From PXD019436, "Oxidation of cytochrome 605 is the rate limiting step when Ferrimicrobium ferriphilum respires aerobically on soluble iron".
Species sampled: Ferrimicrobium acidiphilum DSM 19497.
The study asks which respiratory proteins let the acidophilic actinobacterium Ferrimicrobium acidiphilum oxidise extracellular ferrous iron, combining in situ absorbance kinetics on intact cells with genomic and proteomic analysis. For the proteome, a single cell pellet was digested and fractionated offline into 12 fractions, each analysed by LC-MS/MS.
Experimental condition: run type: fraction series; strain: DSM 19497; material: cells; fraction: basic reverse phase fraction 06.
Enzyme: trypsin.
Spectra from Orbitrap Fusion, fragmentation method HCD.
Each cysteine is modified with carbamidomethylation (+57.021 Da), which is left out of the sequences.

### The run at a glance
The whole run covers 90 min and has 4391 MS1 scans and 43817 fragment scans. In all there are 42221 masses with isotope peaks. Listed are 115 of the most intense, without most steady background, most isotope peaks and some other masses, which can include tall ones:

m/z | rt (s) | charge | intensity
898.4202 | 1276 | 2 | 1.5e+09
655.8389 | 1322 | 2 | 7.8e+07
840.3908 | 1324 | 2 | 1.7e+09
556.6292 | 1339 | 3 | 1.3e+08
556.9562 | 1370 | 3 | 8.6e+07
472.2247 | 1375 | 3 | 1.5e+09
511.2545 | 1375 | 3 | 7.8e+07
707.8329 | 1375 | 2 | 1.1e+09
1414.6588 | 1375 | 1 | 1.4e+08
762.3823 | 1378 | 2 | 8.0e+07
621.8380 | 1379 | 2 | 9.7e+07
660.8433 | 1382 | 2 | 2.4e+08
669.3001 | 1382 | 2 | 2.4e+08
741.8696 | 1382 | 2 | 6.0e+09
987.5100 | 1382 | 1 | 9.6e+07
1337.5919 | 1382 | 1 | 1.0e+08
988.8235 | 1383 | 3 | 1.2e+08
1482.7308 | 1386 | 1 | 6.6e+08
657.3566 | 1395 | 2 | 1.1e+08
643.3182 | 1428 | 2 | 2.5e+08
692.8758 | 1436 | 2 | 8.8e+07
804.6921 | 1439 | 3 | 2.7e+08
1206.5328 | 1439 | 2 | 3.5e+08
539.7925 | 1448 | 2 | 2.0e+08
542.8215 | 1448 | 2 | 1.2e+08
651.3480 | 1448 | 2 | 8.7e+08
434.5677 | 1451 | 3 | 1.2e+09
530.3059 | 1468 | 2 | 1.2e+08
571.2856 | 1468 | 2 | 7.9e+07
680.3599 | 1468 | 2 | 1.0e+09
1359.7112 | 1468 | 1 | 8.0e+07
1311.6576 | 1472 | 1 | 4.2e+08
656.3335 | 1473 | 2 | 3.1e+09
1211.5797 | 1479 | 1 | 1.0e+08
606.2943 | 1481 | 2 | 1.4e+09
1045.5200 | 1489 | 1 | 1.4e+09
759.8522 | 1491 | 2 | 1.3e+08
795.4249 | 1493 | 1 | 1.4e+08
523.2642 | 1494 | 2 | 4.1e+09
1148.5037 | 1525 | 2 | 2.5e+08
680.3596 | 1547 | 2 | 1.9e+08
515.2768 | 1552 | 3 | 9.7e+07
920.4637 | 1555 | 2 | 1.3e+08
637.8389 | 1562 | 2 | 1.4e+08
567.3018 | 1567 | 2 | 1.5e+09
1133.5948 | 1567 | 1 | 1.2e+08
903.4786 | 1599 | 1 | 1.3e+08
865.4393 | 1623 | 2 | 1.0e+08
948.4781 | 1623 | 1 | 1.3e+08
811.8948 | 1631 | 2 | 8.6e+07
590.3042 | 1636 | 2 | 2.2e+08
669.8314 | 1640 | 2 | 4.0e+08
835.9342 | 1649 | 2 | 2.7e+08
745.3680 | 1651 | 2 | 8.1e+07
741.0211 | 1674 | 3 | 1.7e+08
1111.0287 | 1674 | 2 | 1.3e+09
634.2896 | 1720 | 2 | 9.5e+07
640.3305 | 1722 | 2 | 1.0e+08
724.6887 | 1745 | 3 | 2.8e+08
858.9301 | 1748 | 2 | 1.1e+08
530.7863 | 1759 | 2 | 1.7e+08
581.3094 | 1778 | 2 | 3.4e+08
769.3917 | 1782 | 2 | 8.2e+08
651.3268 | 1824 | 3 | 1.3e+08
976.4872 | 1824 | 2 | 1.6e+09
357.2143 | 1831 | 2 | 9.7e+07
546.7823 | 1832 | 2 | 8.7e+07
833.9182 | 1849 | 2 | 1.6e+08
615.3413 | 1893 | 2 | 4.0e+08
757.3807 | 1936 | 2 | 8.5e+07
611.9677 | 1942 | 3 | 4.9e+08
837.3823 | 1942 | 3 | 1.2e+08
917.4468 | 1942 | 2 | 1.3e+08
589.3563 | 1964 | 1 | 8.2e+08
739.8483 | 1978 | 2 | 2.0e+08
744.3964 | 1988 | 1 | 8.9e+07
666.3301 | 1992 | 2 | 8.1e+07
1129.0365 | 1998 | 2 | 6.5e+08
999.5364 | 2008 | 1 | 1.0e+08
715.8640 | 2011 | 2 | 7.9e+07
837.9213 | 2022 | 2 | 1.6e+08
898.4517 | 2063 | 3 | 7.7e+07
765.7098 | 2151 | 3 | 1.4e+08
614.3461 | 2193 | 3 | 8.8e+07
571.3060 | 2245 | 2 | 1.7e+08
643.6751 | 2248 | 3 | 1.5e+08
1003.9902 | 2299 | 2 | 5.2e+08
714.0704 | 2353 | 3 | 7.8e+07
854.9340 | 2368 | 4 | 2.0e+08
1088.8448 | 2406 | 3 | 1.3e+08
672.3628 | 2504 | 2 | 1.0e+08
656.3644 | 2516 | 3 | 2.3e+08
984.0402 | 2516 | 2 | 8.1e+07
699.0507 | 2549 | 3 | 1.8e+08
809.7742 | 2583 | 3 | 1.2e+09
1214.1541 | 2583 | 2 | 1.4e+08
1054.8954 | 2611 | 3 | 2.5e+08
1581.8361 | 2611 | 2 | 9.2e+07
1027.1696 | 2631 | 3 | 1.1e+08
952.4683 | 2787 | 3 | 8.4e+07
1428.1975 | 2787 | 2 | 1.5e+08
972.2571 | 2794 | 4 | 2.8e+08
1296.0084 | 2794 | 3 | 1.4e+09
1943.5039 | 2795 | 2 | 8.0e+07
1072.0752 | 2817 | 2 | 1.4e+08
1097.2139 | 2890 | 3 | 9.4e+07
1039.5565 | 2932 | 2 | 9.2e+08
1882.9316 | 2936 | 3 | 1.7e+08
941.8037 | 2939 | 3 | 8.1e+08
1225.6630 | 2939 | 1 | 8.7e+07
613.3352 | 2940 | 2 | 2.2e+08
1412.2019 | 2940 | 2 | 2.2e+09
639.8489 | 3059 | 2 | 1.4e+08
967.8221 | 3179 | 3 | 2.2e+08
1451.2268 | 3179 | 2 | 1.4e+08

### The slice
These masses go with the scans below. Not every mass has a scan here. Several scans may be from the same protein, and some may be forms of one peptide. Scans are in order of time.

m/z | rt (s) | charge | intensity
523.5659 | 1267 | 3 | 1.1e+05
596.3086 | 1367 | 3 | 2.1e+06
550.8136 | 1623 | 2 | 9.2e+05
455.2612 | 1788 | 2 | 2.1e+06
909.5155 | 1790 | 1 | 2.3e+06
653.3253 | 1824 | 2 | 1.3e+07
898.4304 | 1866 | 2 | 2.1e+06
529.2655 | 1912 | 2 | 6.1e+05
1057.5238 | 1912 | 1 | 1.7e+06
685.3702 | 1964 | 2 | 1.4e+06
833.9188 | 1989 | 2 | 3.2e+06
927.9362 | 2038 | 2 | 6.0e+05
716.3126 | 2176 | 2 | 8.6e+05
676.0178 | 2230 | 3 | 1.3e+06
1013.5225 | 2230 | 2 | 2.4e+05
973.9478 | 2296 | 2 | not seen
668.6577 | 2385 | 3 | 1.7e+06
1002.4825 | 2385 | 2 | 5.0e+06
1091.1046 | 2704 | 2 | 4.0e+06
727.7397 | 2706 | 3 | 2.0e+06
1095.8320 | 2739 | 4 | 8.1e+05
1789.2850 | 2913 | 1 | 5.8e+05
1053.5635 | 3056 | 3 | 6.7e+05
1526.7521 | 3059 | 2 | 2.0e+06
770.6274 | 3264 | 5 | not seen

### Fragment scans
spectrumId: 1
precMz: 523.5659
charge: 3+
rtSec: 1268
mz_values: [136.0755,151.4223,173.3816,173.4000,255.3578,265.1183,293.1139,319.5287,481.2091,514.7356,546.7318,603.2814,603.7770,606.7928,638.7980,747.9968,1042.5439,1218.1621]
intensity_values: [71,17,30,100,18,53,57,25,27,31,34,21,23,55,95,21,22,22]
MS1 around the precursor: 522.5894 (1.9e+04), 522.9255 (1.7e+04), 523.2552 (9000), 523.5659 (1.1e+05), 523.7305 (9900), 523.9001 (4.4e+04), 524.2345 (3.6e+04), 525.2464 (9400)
Proposed peptide: YEAIMETNHGTM(ox)R
Match probability: 0.70
Other possibilities: YEAIM(ox)ETNHGTMR 0.20
The doubt is over which residue is modified.
Protein: Peptidyl-prolyl cis-trans isomerase (ppiB, A0A0D8FWD5)
Peak labels, assuming the first: 481.2091 (y8++), 546.7318 (y9++), 603.2814 (y10++), 638.7980 (y11++), 293.1139 (b2), 514.7356 (y9-CH4SO++), 606.7928 (y11-CH4SO++), 265.1183 (a2), 136.0755 (imm. Y)

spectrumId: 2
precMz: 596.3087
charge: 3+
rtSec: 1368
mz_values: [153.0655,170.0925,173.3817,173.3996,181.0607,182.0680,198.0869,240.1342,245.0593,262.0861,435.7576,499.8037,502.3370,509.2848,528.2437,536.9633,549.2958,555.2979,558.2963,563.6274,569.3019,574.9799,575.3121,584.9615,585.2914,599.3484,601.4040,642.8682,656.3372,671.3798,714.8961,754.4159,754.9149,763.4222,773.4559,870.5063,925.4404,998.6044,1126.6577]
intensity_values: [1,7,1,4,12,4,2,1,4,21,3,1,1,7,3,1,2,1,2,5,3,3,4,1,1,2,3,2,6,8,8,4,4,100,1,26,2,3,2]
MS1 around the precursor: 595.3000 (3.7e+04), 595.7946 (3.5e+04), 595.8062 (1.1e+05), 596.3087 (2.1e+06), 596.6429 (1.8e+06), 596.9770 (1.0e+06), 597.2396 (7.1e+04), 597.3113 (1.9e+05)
Proposed peptide: NM(ox)PSGSAQKPGDVLITR
Match probability: 0.99
Protein: Probable cytosol aminopeptidase (pepA, A0A0D8FY16)
Peak labels: 502.3370 (y4), 601.4040 (y5), 773.4559 (y7), 870.5063 (y8), 435.7576 (y8++), 998.6044 (y9), 499.8037 (y9++), 1126.6577 (y10), 599.3484 (y11++), 642.8682 (y12++), 671.3798 (y13++), 714.8961 (y14++), 763.4222 (y15++), 509.2848 (y15+++), 558.2963 (y16+++), 262.0861 (b2), 754.4159 (y15-H2O++), 754.9149 (y15-NH3++), 198.0869 (b2-CH4SO), 245.0593 (b2-NH3), 574.9799 (prec-CH4SO+++), 528.2437 (internal-PSGSAQ), 575.3121 (prec-CH4SO+++ isotope)

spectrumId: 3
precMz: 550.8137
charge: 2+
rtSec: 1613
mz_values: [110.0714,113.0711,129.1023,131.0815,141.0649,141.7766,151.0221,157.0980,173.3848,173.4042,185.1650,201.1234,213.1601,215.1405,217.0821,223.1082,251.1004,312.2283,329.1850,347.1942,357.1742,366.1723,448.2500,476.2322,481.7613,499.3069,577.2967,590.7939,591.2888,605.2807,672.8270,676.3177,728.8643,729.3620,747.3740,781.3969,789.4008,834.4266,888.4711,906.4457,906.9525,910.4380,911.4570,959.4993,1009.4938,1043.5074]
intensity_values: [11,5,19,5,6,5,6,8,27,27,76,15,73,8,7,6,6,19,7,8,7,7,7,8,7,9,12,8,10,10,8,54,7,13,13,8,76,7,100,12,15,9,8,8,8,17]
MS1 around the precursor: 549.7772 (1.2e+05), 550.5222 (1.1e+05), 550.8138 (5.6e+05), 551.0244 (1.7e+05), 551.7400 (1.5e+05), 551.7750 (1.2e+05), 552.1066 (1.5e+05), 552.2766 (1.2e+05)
Proposed peptide: VLVLAQ(deam)EEAK
Match probability: 0.99
Protein: ATP-dependent Clp protease ATP-binding subunit ClpC1 (clpC1, A0A0D8FUM5)
Peak labels: 347.1942 (y3), 476.2322 (y4), 605.2807 (y5), 676.3177 (y6), 789.4008 (y7), 888.4711 (y8), 213.1601 (b2), 312.2283 (b3), 129.1023 (y1-H2O), 201.1234 (y2-NH3), 329.1850 (y3-H2O), 185.1650 (a2)

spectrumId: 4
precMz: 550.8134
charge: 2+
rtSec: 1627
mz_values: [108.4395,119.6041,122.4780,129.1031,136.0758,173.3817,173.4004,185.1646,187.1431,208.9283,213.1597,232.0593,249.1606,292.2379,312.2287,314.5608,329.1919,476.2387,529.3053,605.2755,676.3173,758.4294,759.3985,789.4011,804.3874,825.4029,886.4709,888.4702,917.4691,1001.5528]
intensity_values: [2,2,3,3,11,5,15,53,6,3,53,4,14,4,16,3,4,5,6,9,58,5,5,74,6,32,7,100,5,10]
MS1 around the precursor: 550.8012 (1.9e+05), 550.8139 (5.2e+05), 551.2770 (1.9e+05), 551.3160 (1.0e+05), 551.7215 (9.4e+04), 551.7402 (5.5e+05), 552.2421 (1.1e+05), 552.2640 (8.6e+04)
Same precursor as scan 3 and at about the same time. Shared peaks include that scan's b2, b3, y4, y5, y6, y7 and y8.
Proposed peptide: VLVLAQ(deam)EEAK
Match probability: 0.99
Protein: ATP-dependent Clp protease ATP-binding subunit ClpC1 (clpC1, A0A0D8FUM5)
Peak labels: 476.2387 (y4), 605.2755 (y5), 676.3173 (y6), 789.4011 (y7), 888.4702 (y8), 1001.5528 (y9), 213.1597 (b2), 312.2287 (b3), 129.1031 (y1-H2O), 185.1646 (a2)

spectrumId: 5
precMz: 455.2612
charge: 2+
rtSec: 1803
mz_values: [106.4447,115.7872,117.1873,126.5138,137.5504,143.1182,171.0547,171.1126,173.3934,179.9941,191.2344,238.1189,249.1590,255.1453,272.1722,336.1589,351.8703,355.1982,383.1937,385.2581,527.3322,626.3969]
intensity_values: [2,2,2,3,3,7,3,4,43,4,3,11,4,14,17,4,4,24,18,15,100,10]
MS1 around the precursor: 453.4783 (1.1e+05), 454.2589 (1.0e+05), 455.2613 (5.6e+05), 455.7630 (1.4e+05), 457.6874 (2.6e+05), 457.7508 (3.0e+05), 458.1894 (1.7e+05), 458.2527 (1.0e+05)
Proposed peptide: (pyro)-QTAVAALPR
Match probability: 0.99
Protein: Uncharacterized protein (FEAC_28420, A0A0D8FT56)
Peak labels: 272.1722 (y2), 385.2581 (y3), 527.3322 (y5), 626.3969 (y6), 383.1937 (b4), 255.1453 (y2-NH3), 355.1982 (a4), 143.1182 (internal-AV-CO), 171.1126 (internal-AV)

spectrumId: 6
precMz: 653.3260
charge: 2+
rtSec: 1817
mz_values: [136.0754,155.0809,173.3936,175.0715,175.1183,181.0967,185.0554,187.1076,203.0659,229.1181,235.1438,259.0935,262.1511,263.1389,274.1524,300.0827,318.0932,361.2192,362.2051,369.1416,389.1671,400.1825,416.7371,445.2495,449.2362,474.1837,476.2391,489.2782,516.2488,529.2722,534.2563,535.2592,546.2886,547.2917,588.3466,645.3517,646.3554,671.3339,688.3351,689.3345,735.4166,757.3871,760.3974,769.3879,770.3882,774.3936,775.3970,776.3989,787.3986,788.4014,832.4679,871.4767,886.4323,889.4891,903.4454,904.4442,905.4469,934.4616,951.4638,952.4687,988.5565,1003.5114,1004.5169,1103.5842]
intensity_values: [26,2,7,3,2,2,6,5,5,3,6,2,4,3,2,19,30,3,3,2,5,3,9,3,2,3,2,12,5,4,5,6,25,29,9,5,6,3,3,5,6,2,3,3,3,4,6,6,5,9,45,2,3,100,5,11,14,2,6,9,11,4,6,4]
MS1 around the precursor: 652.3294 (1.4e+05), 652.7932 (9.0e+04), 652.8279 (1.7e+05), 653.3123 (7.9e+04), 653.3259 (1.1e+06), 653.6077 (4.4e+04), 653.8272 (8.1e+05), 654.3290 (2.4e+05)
Proposed peptide: DSDVGPFVQVSR
Match probability: 0.99
Protein: DUF4331 domain-containing protein (FEAC_10440, A0A0D8FVY5)
Peak labels: 175.1183 (y1), 262.1511 (y2), 361.2192 (y3), 489.2782 (y4), 588.3466 (y5), 735.4166 (y6), 832.4679 (y7), 416.7371 (y7++), 889.4891 (y8), 445.2495 (y8++), 988.5565 (y9), 1103.5842 (y10), 203.0659 (b2), 318.0932 (b3), 474.1837 (b5), 871.4767 (y8-H2O), 185.0554 (b2-H2O), 300.0827 (b3-H2O), 175.0715 (a2), 155.0809 (internal-GP), 187.1076 (internal-VS)

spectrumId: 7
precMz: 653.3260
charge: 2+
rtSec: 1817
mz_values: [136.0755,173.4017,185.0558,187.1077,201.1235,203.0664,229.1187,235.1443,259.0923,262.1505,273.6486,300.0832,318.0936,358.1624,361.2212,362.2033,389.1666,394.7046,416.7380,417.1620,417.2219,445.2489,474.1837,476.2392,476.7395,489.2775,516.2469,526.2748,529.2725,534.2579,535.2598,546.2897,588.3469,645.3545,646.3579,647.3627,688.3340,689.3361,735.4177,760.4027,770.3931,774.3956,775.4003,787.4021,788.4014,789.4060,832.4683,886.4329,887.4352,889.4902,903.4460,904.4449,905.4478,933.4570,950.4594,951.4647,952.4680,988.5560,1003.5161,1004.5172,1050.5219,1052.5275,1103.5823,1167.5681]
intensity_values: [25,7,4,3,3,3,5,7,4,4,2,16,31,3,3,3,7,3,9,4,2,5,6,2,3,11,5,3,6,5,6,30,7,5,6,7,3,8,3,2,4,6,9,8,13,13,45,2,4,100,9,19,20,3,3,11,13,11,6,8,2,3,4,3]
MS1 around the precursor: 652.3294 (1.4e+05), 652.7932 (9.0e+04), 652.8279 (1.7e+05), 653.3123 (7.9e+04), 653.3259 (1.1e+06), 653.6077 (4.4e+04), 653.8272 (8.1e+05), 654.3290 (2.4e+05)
The same precursor as scan 6 and at about the same time. The peaks in common include that scan's y5, y6, y7, y7++, y8, y8++, y9 and y10.
Proposed peptide: DSDVGPFVQVSR
Match probability: 0.99
Protein: DUF4331 domain-containing protein (FEAC_10440, A0A0D8FVY5)
Peak labels: 262.1505 (y2), 361.2212 (y3), 489.2775 (y4), 588.3469 (y5), 735.4177 (y6), 832.4683 (y7), 416.7380 (y7++), 889.4902 (y8), 445.2489 (y8++), 988.5560 (y9), 1103.5823 (y10), 203.0664 (b2), 318.0936 (b3), 417.1620 (b4), 474.1837 (b5), 185.0558 (b2-H2O), 300.0832 (b3-H2O), 389.1666 (a4), 187.1077 (internal-VS)

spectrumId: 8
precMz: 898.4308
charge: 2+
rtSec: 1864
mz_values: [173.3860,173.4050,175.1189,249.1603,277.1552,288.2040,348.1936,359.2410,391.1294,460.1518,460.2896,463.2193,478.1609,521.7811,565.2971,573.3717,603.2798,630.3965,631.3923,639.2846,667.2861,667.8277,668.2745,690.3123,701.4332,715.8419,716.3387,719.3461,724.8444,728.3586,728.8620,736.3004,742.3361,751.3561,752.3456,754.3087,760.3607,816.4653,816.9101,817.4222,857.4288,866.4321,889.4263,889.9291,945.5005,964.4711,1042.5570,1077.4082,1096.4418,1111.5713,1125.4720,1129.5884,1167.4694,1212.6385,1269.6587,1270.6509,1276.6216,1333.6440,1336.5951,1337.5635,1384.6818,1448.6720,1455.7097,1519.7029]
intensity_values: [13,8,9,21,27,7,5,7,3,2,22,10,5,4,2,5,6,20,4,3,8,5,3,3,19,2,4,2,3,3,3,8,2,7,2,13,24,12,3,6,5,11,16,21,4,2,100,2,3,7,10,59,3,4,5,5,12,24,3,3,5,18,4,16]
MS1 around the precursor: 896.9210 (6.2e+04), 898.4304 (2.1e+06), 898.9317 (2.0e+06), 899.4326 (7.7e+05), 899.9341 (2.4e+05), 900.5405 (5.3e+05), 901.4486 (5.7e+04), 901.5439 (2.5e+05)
Proposed peptide: YLADGM(ox)SPEDAGITAIR
Match probability: 0.99
Protein: N(4)-(Beta-N-acetylglucosaminyl)-L-asparaginase (FEAC_28500, A0A0D8FQ55)
Peak labels: 175.1189 (y1), 288.2040 (y2), 359.2410 (y3), 460.2896 (y4), 573.3717 (y5), 630.3965 (y6), 701.4332 (y7), 816.4653 (y8), 945.5005 (y9), 1042.5570 (y10), 521.7811 (y10++), 1129.5884 (y11), 565.2971 (y11++), 1276.6216 (y12), 1333.6440 (y13), 1448.6720 (y14), 724.8444 (y14++), 1519.7029 (y15), 760.3607 (y15++), 816.9101 (y16++), 277.1552 (b2), 348.1936 (b3), 463.2193 (b4), 754.3087 (b7), 1111.5713 (y11-H2O), 1384.6818 (y14-CH4SO), 715.8419 (y14-H2O++), 1455.7097 (y15-CH4SO), 728.3586 (y15-CH4SO++), 751.3561 (y15-H2O++), 603.2798 (b6-CH4SO), 690.3123 (b7-CH4SO), 736.3004 (b7-H2O), 249.1603 (a2), 866.4321 (prec-CH4SO++), 889.4263 (prec-H2O++), 889.9291 (prec-NH3++), 391.1294 (internal-ADGM(ox)), 716.3387 (y14-H2O++ isotope), 728.8620 (y15-CH4SO++ isotope)

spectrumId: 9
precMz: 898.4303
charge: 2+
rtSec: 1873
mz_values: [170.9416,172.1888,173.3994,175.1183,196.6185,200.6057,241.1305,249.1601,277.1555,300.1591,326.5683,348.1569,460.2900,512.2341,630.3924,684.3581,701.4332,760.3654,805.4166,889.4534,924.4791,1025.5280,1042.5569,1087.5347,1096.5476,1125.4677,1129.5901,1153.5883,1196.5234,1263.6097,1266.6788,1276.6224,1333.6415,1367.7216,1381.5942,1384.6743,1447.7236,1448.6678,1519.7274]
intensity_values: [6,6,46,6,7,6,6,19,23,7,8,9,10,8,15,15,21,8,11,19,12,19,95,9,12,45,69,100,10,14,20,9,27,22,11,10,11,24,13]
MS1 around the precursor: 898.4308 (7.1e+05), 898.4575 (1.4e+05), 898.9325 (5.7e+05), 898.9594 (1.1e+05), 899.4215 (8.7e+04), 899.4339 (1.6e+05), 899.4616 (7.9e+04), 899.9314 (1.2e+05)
The same precursor as scan 8 and at about the same time. Recurring here: scan 8's y7, y10, y11, y12, y13, y14, y15 and y15++.
Proposed peptide: YLADGM(ox)SPEDAGITAIR
Match probability: 0.99
Protein: N(4)-(Beta-N-acetylglucosaminyl)-L-asparaginase (FEAC_28500, A0A0D8FQ55)
Peak labels: 175.1183 (y1), 460.2900 (y4), 630.3924 (y6), 701.4332 (y7), 1042.5569 (y10), 1129.5901 (y11), 1276.6224 (y12), 1333.6415 (y13), 1448.6678 (y14), 1519.7274 (y15), 760.3654 (y15++), 277.1555 (b2), 1025.5280 (y10-NH3), 1384.6743 (y14-CH4SO), 249.1601 (a2), 300.1591 (internal-LAD)

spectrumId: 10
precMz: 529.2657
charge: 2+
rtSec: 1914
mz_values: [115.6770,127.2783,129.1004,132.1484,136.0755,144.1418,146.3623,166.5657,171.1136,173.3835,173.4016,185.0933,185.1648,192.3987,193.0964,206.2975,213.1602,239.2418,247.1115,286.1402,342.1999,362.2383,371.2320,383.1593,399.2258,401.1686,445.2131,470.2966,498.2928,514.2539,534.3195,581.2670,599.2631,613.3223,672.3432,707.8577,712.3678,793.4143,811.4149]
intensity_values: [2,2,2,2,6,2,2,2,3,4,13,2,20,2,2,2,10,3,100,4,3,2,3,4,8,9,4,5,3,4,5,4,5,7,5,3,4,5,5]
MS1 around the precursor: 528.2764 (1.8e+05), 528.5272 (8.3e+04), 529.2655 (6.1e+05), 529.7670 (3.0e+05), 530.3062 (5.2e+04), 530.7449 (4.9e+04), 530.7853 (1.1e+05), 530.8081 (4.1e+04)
Proposed peptide: VIEGVDPTPM
Match probability: 0.99
Protein: ATP-dependent Clp protease ATP-binding subunit ClpC1 (clpC1, A0A0D8FUM5)
Peak labels: 247.1115 (y2), 445.2131 (y4), 213.1602 (b2), 342.1999 (b3), 399.2258 (b4), 498.2928 (b5), 613.3223 (b6), 811.4149 (b8), 793.4143 (b8-H2O), 185.1648 (a2), 371.2320 (a4), 470.2966 (a5), 286.1402 (internal-EGV), 401.1686 (internal-EGVD)

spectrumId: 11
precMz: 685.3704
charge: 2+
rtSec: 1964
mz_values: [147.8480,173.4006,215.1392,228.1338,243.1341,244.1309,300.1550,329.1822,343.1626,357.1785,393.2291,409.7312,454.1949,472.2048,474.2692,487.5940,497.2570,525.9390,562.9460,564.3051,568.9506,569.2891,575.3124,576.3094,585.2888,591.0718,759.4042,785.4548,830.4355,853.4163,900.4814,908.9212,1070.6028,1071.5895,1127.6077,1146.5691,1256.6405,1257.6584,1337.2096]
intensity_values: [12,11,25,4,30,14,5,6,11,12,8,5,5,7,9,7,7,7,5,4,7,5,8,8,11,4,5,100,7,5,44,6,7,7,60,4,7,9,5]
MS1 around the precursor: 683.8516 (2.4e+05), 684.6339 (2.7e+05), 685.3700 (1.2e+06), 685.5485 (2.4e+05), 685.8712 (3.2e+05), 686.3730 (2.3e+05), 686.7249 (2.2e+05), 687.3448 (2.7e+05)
Proposed peptide: IEGGLDPITAVER
Match probability: 0.99
Protein: N(4)-(Beta-N-acetylglucosaminyl)-L-asparaginase (FEAC_28500, A0A0D8FQ55)
Peak labels: 474.2692 (y4), 575.3124 (y5), 785.4548 (y7), 393.2291 (y7++), 900.4814 (y8), 1070.6028 (y10), 1127.6077 (y11), 564.3051 (y11++), 1256.6405 (y12), 243.1341 (b2), 300.1550 (b3), 357.1785 (b4), 585.2888 (b6), 215.1392 (a2), 329.1822 (a4), 228.1338 (internal-GGL), 343.1626 (internal-GGLD)

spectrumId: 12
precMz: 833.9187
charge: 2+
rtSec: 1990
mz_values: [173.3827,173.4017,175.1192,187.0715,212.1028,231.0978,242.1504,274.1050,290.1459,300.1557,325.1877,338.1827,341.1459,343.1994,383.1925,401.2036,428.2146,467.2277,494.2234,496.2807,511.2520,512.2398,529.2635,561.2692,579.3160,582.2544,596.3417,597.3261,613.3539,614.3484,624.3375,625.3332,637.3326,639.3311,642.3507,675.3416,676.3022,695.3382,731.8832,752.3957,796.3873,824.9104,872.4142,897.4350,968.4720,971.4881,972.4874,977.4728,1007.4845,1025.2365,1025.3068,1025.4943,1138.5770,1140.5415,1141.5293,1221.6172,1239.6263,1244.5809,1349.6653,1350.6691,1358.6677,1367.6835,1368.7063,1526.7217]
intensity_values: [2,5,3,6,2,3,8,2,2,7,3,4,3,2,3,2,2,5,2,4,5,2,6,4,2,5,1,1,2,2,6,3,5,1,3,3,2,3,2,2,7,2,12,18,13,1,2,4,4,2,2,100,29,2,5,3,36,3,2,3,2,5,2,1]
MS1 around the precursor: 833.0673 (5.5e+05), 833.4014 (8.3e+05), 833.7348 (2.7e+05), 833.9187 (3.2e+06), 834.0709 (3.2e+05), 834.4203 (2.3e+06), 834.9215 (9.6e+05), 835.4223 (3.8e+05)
Proposed peptide: GELQTIGATTIDEYR
Match probability: 0.99
Protein: ATP-dependent Clp protease ATP-binding subunit ClpC1 (clpC1, A0A0D8FUM5)
Peak labels: 175.1192 (y1), 338.1827 (y2), 467.2277 (y3), 582.2544 (y4), 695.3382 (y5), 796.3873 (y6), 897.4350 (y7), 968.4720 (y8), 1025.4943 (y9), 1138.5770 (y10), 1239.6263 (y11), 1367.6835 (y12), 187.0715 (b2), 300.1557 (b3), 428.2146 (b4), 529.2635 (b5), 642.3507 (b6), 1007.4845 (y9-H2O), 1221.6172 (y11-H2O), 1349.6653 (y12-H2O), 1350.6691 (y12-NH3), 675.3416 (y12-H2O++), 731.8832 (y13-H2O++), 511.2520 (b5-H2O), 512.2398 (b5-NH3), 624.3375 (b6-H2O), 752.3957 (b8-H2O), 614.3484 (a6), 824.9104 (prec-H2O++), 242.1504 (internal-LQ), 325.1877 (internal-LQT-H2O), 343.1994 (internal-LQT)

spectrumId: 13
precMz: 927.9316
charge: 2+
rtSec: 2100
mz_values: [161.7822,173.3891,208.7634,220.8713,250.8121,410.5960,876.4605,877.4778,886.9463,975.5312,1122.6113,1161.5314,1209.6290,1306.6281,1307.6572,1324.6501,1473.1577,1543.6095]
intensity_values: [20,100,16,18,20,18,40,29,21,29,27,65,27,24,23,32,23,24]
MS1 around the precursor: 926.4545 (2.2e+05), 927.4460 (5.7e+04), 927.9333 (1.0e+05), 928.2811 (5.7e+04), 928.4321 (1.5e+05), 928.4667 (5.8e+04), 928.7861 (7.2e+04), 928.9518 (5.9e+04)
Proposed peptide: TNEDADSFVCTQ(deam)VVLR
Match probability: 0.85
Protein: Probable cytosol aminopeptidase (pepA, A0A0D8FY16)
Peak labels: 876.4605 (y7), 975.5312 (y8), 1122.6113 (y9), 1209.6290 (y10), 1324.6501 (y11), 1306.6281 (y11-H2O)

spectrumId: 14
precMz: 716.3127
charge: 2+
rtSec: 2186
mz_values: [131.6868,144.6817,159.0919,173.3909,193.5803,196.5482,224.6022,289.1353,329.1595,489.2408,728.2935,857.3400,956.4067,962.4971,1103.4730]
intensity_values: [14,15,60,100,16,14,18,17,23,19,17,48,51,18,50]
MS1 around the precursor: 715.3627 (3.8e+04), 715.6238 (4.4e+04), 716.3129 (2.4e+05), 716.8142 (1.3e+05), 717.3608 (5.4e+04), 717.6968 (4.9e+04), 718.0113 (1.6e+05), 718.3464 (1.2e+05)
Proposed peptide: AAWFVEDNLDDH
Match probability: 0.90
Protein: N(4)-(Beta-N-acetylglucosaminyl)-L-asparaginase (FEAC_28500, A0A0D8FQ55)
Peak labels: 728.2935 (y6), 857.3400 (y7), 956.4067 (y8), 1103.4730 (y9), 329.1595 (b3), 159.0919 (imm. W)

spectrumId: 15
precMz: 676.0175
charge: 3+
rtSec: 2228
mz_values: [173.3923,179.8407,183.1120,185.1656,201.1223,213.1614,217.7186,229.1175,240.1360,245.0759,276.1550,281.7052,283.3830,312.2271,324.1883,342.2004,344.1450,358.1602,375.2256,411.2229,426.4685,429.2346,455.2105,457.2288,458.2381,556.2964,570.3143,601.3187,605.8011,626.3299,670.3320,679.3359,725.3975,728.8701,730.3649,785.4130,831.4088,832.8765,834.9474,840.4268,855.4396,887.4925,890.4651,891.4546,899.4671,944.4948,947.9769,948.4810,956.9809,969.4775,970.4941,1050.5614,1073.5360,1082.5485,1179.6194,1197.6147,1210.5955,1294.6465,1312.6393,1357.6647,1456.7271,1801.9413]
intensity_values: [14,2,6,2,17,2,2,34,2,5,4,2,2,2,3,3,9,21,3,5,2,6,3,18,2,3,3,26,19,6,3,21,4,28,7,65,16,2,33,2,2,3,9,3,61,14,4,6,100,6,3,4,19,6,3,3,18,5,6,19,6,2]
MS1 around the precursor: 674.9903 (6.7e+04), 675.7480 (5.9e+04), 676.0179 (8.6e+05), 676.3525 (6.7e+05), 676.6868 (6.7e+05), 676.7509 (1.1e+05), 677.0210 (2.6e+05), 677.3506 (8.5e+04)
Proposed peptide: IDEVIVFHELTQ(deam)PEVEK
Match probability: 0.99
Protein: ATP-dependent Clp protease ATP-binding subunit ClpC1 (clpC1, A0A0D8FUM5)
Peak labels: 276.1550 (y2), 375.2256 (y3), 601.3187 (y5), 730.3649 (y6), 831.4088 (y7), 944.4948 (y8), 1073.5360 (y9), 1210.5955 (y10), 605.8011 (y10++), 1357.6647 (y11), 679.3359 (y11++), 1456.7271 (y12), 728.8701 (y12++), 785.4130 (y13++), 834.9474 (y14++), 899.4671 (y15++), 956.9809 (y16++), 229.1175 (b2), 358.1602 (b3), 457.2288 (b4), 570.3143 (b5), 1082.5485 (b9), 890.4651 (y15-H2O++), 947.9769 (y16-H2O++), 201.1223 (a2), 429.2346 (a4), 185.1656 (internal-VI-CO), 213.1614 (internal-VI), 245.0759 (internal-DE), 312.2271 (internal-VIV), 342.2004 (internal-EVI), 344.1450 (internal-DEV), 455.2105 (internal-Q(deam)PEV), 948.4810 (y16-H2O++ isotope)

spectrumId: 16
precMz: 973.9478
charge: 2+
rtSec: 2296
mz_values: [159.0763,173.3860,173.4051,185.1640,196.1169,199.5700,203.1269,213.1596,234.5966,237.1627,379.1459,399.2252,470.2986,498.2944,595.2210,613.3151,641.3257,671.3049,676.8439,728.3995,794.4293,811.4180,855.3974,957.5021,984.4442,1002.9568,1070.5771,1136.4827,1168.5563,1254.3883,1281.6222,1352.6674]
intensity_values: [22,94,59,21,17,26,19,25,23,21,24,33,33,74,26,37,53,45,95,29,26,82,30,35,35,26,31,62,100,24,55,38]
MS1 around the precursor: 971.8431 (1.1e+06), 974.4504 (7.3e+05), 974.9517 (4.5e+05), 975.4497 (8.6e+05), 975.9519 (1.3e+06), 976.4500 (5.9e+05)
Relative to scan 10, this peptide measures about 889.36 Da heavier. Shared peaks include scan 10's b2, b4, b5, b6 and b8. Shifted by that mass: that scan's y2 to 1136.4827 (y11 here).
Proposed peptide: VIEGVDPTPMELAESSSAD
Match probability: 0.99
Protein: ATP-dependent Clp protease ATP-binding subunit ClpC1 (clpC1, A0A0D8FUM5)
Peak labels: 379.1459 (y4), 595.2210 (y6), 1136.4827 (y11), 213.1596 (b2), 399.2252 (b4), 498.2944 (b5), 613.3151 (b6), 811.4180 (b8), 1168.5563 (b11), 1281.6222 (b12), 1352.6674 (b13), 185.1640 (a2), 470.2986 (a5), 159.0763 (internal-SA), 671.3049 (internal-PMELAE)

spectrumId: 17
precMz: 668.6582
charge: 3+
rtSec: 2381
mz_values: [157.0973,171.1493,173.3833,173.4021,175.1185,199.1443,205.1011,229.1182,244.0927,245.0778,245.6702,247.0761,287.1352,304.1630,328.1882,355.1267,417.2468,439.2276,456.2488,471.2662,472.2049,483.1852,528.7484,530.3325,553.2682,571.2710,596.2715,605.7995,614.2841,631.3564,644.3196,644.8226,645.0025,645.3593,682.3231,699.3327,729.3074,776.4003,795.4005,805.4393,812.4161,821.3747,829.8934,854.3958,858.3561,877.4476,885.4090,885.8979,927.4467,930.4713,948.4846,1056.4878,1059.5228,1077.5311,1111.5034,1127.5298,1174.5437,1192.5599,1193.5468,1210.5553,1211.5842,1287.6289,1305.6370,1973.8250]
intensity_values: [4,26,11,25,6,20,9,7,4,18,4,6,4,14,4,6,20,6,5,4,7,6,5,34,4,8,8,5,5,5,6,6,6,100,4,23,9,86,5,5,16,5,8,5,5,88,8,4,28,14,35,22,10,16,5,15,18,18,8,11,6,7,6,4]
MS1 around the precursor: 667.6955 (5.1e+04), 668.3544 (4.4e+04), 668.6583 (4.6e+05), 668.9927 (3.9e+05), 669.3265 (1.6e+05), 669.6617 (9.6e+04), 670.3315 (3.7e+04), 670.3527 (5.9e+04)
Proposed peptide: VVEQDQLDEATMDLLER
Match probability: 0.99
Protein: Enoyl-CoA hydratase domain-containing protein 3, mitochondrial (scpB, A0A0D8FYW5)
Peak labels: 175.1185 (y1), 304.1630 (y2), 417.2468 (y3), 530.3325 (y4), 645.3593 (y5), 776.4003 (y6), 877.4476 (y7), 439.2276 (y7++), 948.4846 (y8), 1077.5311 (y9), 1192.5599 (y10), 1305.6370 (y11), 199.1443 (b2), 328.1882 (b3), 456.2488 (b4), 571.2710 (b5), 699.3327 (b6), 812.4161 (b7), 927.4467 (b8), 1056.4878 (b9), 1127.5298 (b10), 287.1352 (y2-NH3), 930.4713 (y8-H2O), 1059.5228 (y9-H2O), 1174.5437 (y10-H2O), 1287.6289 (y11-H2O), 644.3196 (y11-H2O++), 829.8934 (y14-H2O++), 553.2682 (b5-H2O), 795.4005 (b7-NH3), 1210.5553 (b11-H2O), 171.1493 (a2), 229.1182 (internal-VE), 244.0927 (internal-QD), 245.0778 (internal-DE), 247.0761 (internal-MD), 472.2049 (internal-VEQD), 644.8226 (y11-H2O++ isotope)

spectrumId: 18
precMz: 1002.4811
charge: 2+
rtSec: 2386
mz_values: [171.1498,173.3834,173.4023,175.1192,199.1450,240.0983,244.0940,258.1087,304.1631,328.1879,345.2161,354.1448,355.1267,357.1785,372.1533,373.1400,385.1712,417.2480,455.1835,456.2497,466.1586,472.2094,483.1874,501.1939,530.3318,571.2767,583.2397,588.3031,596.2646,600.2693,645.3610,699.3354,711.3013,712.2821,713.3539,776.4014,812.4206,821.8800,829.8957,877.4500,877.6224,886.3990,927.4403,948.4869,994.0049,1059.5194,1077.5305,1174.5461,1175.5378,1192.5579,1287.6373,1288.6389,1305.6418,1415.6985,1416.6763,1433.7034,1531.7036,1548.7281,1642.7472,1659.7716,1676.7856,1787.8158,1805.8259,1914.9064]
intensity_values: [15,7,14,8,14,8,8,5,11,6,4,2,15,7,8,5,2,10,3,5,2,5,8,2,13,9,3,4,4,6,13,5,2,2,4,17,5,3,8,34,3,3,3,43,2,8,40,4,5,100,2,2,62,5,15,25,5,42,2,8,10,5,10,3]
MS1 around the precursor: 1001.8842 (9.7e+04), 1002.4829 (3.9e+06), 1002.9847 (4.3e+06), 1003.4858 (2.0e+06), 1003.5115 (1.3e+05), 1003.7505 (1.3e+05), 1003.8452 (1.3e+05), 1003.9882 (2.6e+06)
The same neutral mass as scan 17, in a different charge state and at about the same time. The peaks in common include scan 17's y4, y5, y6, y7, y8, y9, y10 and y11.
Proposed peptide: VVEQDQLDEATMDLLER
Match probability: 0.99
Protein: Enoyl-CoA hydratase domain-containing protein 3, mitochondrial (scpB, A0A0D8FYW5)
Peak labels: 175.1192 (y1), 304.1631 (y2), 417.2480 (y3), 530.3318 (y4), 645.3610 (y5), 776.4014 (y6), 877.4500 (y7), 948.4869 (y8), 1077.5305 (y9), 1192.5579 (y10), 1305.6418 (y11), 1433.7034 (y12), 1548.7281 (y13), 1676.7856 (y14), 1805.8259 (y15), 199.1450 (b2), 328.1879 (b3), 456.2497 (b4), 571.2767 (b5), 699.3354 (b6), 812.4206 (b7), 927.4403 (b8), 1059.5194 (y9-H2O), 1174.5461 (y10-H2O), 1175.5378 (y10-NH3), 1287.6373 (y11-H2O), 1415.6985 (y12-H2O), 1416.6763 (y12-NH3), 1531.7036 (y13-NH3), 1659.7716 (y14-NH3), 829.8957 (y14-H2O++), 1787.8158 (y15-H2O), 171.1498 (a2), 240.0983 (internal-EQ-H2O), 244.0940 (internal-QD), 258.1087 (internal-EQ), 355.1267 (internal-EQD-H2O), 357.1785 (internal-VEQ), 372.1533 (internal-QDQ), 373.1400 (internal-EQD), 472.2094 (internal-VEQD), 501.1939 (internal-EQDQ), 1288.6389 (y11-H2O isotope)

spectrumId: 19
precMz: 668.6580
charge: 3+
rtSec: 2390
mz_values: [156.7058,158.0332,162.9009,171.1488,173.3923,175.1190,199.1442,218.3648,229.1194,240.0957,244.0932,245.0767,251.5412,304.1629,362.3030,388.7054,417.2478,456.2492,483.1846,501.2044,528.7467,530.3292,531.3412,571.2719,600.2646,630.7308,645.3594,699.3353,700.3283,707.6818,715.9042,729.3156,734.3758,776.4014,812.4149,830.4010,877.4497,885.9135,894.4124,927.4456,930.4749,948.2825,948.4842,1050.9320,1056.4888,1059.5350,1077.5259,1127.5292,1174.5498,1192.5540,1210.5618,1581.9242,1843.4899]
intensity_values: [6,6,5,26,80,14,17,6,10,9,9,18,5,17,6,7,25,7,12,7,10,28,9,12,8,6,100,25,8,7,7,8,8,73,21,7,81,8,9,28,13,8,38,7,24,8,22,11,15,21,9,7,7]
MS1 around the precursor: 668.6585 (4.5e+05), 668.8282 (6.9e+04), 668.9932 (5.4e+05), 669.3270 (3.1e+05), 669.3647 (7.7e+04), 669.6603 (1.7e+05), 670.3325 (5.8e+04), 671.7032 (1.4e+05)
The same precursor as scan 17 and at about the same time. The peaks in common include scan 17's y3, y4, y5, y6, y7, y8, y9 and y10.
Proposed peptide: VVEQDQLDEATMDLLER
Match probability: 0.99
Protein: Enoyl-CoA hydratase domain-containing protein 3, mitochondrial (scpB, A0A0D8FYW5)
Peak labels: 175.1190 (y1), 304.1629 (y2), 417.2478 (y3), 530.3292 (y4), 645.3594 (y5), 776.4014 (y6), 388.7054 (y6++), 877.4497 (y7), 948.4842 (y8), 1077.5259 (y9), 1192.5540 (y10), 199.1442 (b2), 456.2492 (b4), 571.2719 (b5), 699.3353 (b6), 812.4149 (b7), 927.4456 (b8), 1056.4888 (b9), 1127.5292 (b10), 930.4749 (y8-H2O), 1174.5498 (y10-H2O), 894.4124 (y15-H2O++), 1210.5618 (b11-H2O), 171.1488 (a2), 229.1194 (internal-VE), 244.0932 (internal-QD), 245.0767 (internal-DE)

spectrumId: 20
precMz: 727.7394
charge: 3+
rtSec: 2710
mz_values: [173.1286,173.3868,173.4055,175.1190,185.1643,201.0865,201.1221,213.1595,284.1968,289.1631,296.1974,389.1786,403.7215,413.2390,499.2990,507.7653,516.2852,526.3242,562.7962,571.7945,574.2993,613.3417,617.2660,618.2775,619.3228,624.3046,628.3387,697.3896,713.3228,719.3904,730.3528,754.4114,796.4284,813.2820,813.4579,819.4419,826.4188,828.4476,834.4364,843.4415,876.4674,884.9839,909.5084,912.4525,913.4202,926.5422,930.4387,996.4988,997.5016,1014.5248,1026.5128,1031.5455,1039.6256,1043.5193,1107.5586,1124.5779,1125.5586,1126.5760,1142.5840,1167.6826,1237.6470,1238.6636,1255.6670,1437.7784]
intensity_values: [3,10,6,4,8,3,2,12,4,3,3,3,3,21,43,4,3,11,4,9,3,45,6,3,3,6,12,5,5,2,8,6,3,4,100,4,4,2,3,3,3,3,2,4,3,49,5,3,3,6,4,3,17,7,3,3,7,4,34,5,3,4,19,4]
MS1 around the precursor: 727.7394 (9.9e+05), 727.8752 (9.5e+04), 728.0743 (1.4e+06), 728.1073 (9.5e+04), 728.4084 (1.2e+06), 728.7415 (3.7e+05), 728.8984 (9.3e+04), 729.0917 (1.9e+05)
Proposed peptide: LVAEIGNGPYQLLSLNPLNR
Match probability: 0.99
Protein: Uncharacterized protein (FEAC_28420, A0A0D8FT56)
Peak labels: 175.1190 (y1), 289.1631 (y2), 499.2990 (y4), 613.3417 (y5), 813.4579 (y7), 926.5422 (y8), 1039.6256 (y9), 1167.6826 (y10), 828.4476 (y15++), 884.9839 (y16++), 213.1595 (b2), 284.1968 (b3), 413.2390 (b4), 526.3242 (b5), 697.3896 (b7), 754.4114 (b8), 1014.5248 (b10), 1142.5840 (b11), 1255.6670 (b12), 796.4284 (y7-NH3), 909.5084 (y8-NH3), 819.4419 (y15-H2O++), 876.4674 (y16-NH3++), 834.4364 (b9-NH3), 997.5016 (b10-NH3), 1124.5779 (b11-H2O), 1125.5586 (b11-NH3), 1237.6470 (b12-H2O), 1437.7784 (b14-H2O), 185.1643 (a2), 173.1286 (internal-LS-CO), 201.0865 (internal-AE), 201.1221 (internal-LS)

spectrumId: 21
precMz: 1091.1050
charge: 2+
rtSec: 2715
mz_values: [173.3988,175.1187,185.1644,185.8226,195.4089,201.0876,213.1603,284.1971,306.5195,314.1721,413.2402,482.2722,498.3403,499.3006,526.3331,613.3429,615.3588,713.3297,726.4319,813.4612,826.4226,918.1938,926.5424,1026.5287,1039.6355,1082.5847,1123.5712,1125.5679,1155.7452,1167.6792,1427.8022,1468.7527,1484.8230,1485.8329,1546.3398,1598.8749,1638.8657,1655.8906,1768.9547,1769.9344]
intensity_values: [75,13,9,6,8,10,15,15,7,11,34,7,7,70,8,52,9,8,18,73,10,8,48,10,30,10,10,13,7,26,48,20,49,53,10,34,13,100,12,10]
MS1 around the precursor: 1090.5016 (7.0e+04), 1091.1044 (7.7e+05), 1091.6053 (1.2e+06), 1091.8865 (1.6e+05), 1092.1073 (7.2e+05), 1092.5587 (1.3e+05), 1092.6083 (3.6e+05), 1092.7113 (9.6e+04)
Same neutral mass as scan 20, at another charge and at about the same time. Recurring here: scan 20's b4, y1, y4, y5, y7, y8, y9 and y10.
Proposed peptide: LVAEIGNGPYQLLSLNPLNR
Match probability: 0.99
Protein: Uncharacterized protein (FEAC_28420, A0A0D8FT56)
Peak labels: 175.1187 (y1), 499.3006 (y4), 613.3429 (y5), 726.4319 (y6), 813.4612 (y7), 926.5424 (y8), 1039.6355 (y9), 1167.6792 (y10), 1427.8022 (y12), 1484.8230 (y13), 1598.8749 (y14), 1655.8906 (y15), 213.1603 (b2), 284.1971 (b3), 413.2402 (b4), 482.2722 (y4-NH3), 1638.8657 (y15-NH3), 1125.5679 (b11-NH3), 185.1644 (a2), 1082.5847 (prec-NH3++), 201.0876 (internal-AE), 314.1721 (internal-AEI), 1485.8329 (y13 isotope)

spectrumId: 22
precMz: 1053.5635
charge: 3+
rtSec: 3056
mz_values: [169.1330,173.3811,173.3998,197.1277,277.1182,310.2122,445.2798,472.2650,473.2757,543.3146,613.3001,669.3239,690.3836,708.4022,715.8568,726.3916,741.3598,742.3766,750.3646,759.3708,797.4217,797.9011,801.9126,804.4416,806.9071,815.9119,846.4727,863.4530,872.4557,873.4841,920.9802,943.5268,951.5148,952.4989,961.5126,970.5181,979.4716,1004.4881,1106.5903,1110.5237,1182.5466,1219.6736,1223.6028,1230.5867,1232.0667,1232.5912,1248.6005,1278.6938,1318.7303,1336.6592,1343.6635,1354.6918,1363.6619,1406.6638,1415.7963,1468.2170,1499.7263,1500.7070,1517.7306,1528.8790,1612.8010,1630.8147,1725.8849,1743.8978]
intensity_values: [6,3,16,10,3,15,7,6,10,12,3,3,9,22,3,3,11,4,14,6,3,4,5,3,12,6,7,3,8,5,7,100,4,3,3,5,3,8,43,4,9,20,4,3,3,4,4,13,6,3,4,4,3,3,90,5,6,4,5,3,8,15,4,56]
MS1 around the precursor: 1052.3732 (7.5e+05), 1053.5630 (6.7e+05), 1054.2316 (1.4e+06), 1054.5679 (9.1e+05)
Proposed peptide: EFLSYVQHPELSSLLPVLYPGVFPDLAK
Match probability: 0.99
Protein: DUF4331 domain-containing protein (FEAC_10440, A0A0D8FVY5)
Peak labels: 543.3146 (y5), 690.3836 (y6), 846.4727 (y8), 943.5268 (y9), 472.2650 (y9++), 1106.5903 (y10), 1219.6736 (y11), 1415.7963 (y13), 708.4022 (y13++), 1528.8790 (y14), 277.1182 (b2), 1004.4881 (b8), 1230.5867 (b10), 1343.6635 (b11), 715.8568 (b12++), 1517.7306 (b13), 759.3708 (b13++), 1630.8147 (b14), 815.9119 (b14++), 1743.8978 (b15), 872.4557 (b15++), 920.9802 (b16++), 970.5181 (b17++), 1499.7263 (b13-H2O), 1500.7070 (b13-NH3), 750.3646 (b13-H2O++), 1612.8010 (b14-H2O), 806.9071 (b14-H2O++), 1725.8849 (b15-H2O), 863.4530 (b15-H2O++), 961.5126 (b17-H2O++), 169.1330 (internal-PV-CO), 197.1277 (internal-PV), 310.2122 (internal-LPV), 473.2757 (internal-PVLY), 613.3001 (internal-PGVFPD)

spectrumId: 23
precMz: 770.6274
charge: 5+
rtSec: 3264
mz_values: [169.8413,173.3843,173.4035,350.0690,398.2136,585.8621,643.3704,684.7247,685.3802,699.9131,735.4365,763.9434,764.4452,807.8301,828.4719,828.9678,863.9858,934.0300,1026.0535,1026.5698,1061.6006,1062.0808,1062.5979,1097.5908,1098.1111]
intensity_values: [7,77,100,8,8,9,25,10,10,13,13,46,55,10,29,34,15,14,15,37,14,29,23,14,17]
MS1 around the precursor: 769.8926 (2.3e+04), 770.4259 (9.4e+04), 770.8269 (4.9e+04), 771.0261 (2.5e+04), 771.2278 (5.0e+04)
Proposed peptide: TKENIVLFIDEIHTLVGAGAAEGAIDAASILKPMLAR isolated at M+1
Match probability: 0.85
Protein: ATP-dependent Clp protease ATP-binding subunit ClpC1 (clpC1, A0A0D8FUM5)
Peak labels: 585.8621 (y11++), 643.3704 (y12++), 699.9131 (y13++), 735.4365 (y14++), 763.9434 (y15++), 828.4719 (y16++), 863.9858 (y17++), 1098.1111 (y23++), 685.3802 (b6), 1026.0535 (b19++), 1061.6006 (b20++), 764.4452 (y15++ isotope), 828.9678 (y16++ isotope)

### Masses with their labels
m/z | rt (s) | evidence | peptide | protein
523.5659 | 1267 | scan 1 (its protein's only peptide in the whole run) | YEAIMETNHGTM(ox)R (site uncertain) | ppiB (rests on one peptide)
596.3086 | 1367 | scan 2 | NM(ox)PSGSAQKPGDVLITR | pepA
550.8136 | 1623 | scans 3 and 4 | VLVLAQ(deam)EEAK | clpC1
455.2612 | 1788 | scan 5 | (pyro)-QTAVAALPR | Uncharacterized protein (A0A0D8FT56)
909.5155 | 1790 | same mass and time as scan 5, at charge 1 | (pyro)-QTAVAALPR | Uncharacterized protein (A0A0D8FT56)
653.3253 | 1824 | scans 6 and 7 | DSDVGPFVQVSR | DUF4331 domain-containing protein (A0A0D8FVY5)
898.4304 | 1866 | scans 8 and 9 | YLADGM(ox)SPEDAGITAIR | N(4)-(Beta-N-acetylglucosaminyl)-L-asparaginase (A0A0D8FQ55)
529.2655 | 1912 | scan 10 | VIEGVDPTPM | clpC1
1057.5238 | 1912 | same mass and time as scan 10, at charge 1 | VIEGVDPTPM | clpC1
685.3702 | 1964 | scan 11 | IEGGLDPITAVER | N(4)-(Beta-N-acetylglucosaminyl)-L-asparaginase (A0A0D8FQ55)
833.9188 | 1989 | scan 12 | GELQTIGATTIDEYR | clpC1
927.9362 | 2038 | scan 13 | TNEDADSFVCTQ(deam)VVLR | pepA
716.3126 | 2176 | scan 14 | AAWFVEDNLDDH | N(4)-(Beta-N-acetylglucosaminyl)-L-asparaginase (A0A0D8FQ55)
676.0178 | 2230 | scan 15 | IDEVIVFHELTQ(deam)PEVEK | clpC1
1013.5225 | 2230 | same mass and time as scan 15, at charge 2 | IDEVIVFHELTQ(deam)PEVEK | clpC1
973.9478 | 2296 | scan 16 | VIEGVDPTPMELAESSSAD | clpC1
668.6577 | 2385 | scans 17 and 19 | VVEQDQLDEATMDLLER | scpB
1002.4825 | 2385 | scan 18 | VVEQDQLDEATMDLLER | scpB
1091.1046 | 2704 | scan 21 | LVAEIGNGPYQLLSLNPLNR | Uncharacterized protein (A0A0D8FT56)
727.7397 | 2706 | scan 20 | LVAEIGNGPYQLLSLNPLNR | Uncharacterized protein (A0A0D8FT56)
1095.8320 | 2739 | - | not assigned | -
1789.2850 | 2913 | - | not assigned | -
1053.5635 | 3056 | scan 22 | EFLSYVQHPELSSLLPVLYPGVFPDLAK | DUF4331 domain-containing protein (A0A0D8FVY5)
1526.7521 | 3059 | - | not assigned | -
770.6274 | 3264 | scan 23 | TKENIVLFIDEIHTLVGAGAAEGAIDAASILKPMLAR isolated at M+1 | clpC1

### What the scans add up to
- Scans 2 and 13: 2 peptides of Probable cytosol aminopeptidase (pepA, A0A0D8FY16). These scans cover residues 105-120 and 277-293 of its 454 residues.
- Scans 3, 4, 10, 12, 15, 16 and 23: 6 peptides of ATP-dependent Clp protease ATP-binding subunit ClpC1 (clpC1, A0A0D8FUM5). These scans cover residues 25-34, 290-341, 724-740 and 824-842 of its 842 residues.
- Scans 5, 20 and 21: 2 peptides of Uncharacterized protein (FEAC_28420, A0A0D8FT56). These scans cover residues 472-500 of its 741 residues.
- Scans 6, 7 and 22: 2 peptides of DUF4331 domain-containing protein (FEAC_10440, A0A0D8FVY5). These scans cover residues 258-269 and 298-325 of its 474 residues.
- Scans 8, 9, 11 and 14: 3 peptides of N(4)-(Beta-N-acetylglucosaminyl)-L-asparaginase (FEAC_28500, A0A0D8FQ55). These scans cover residues 18-42 and 227-243 of its 301 residues.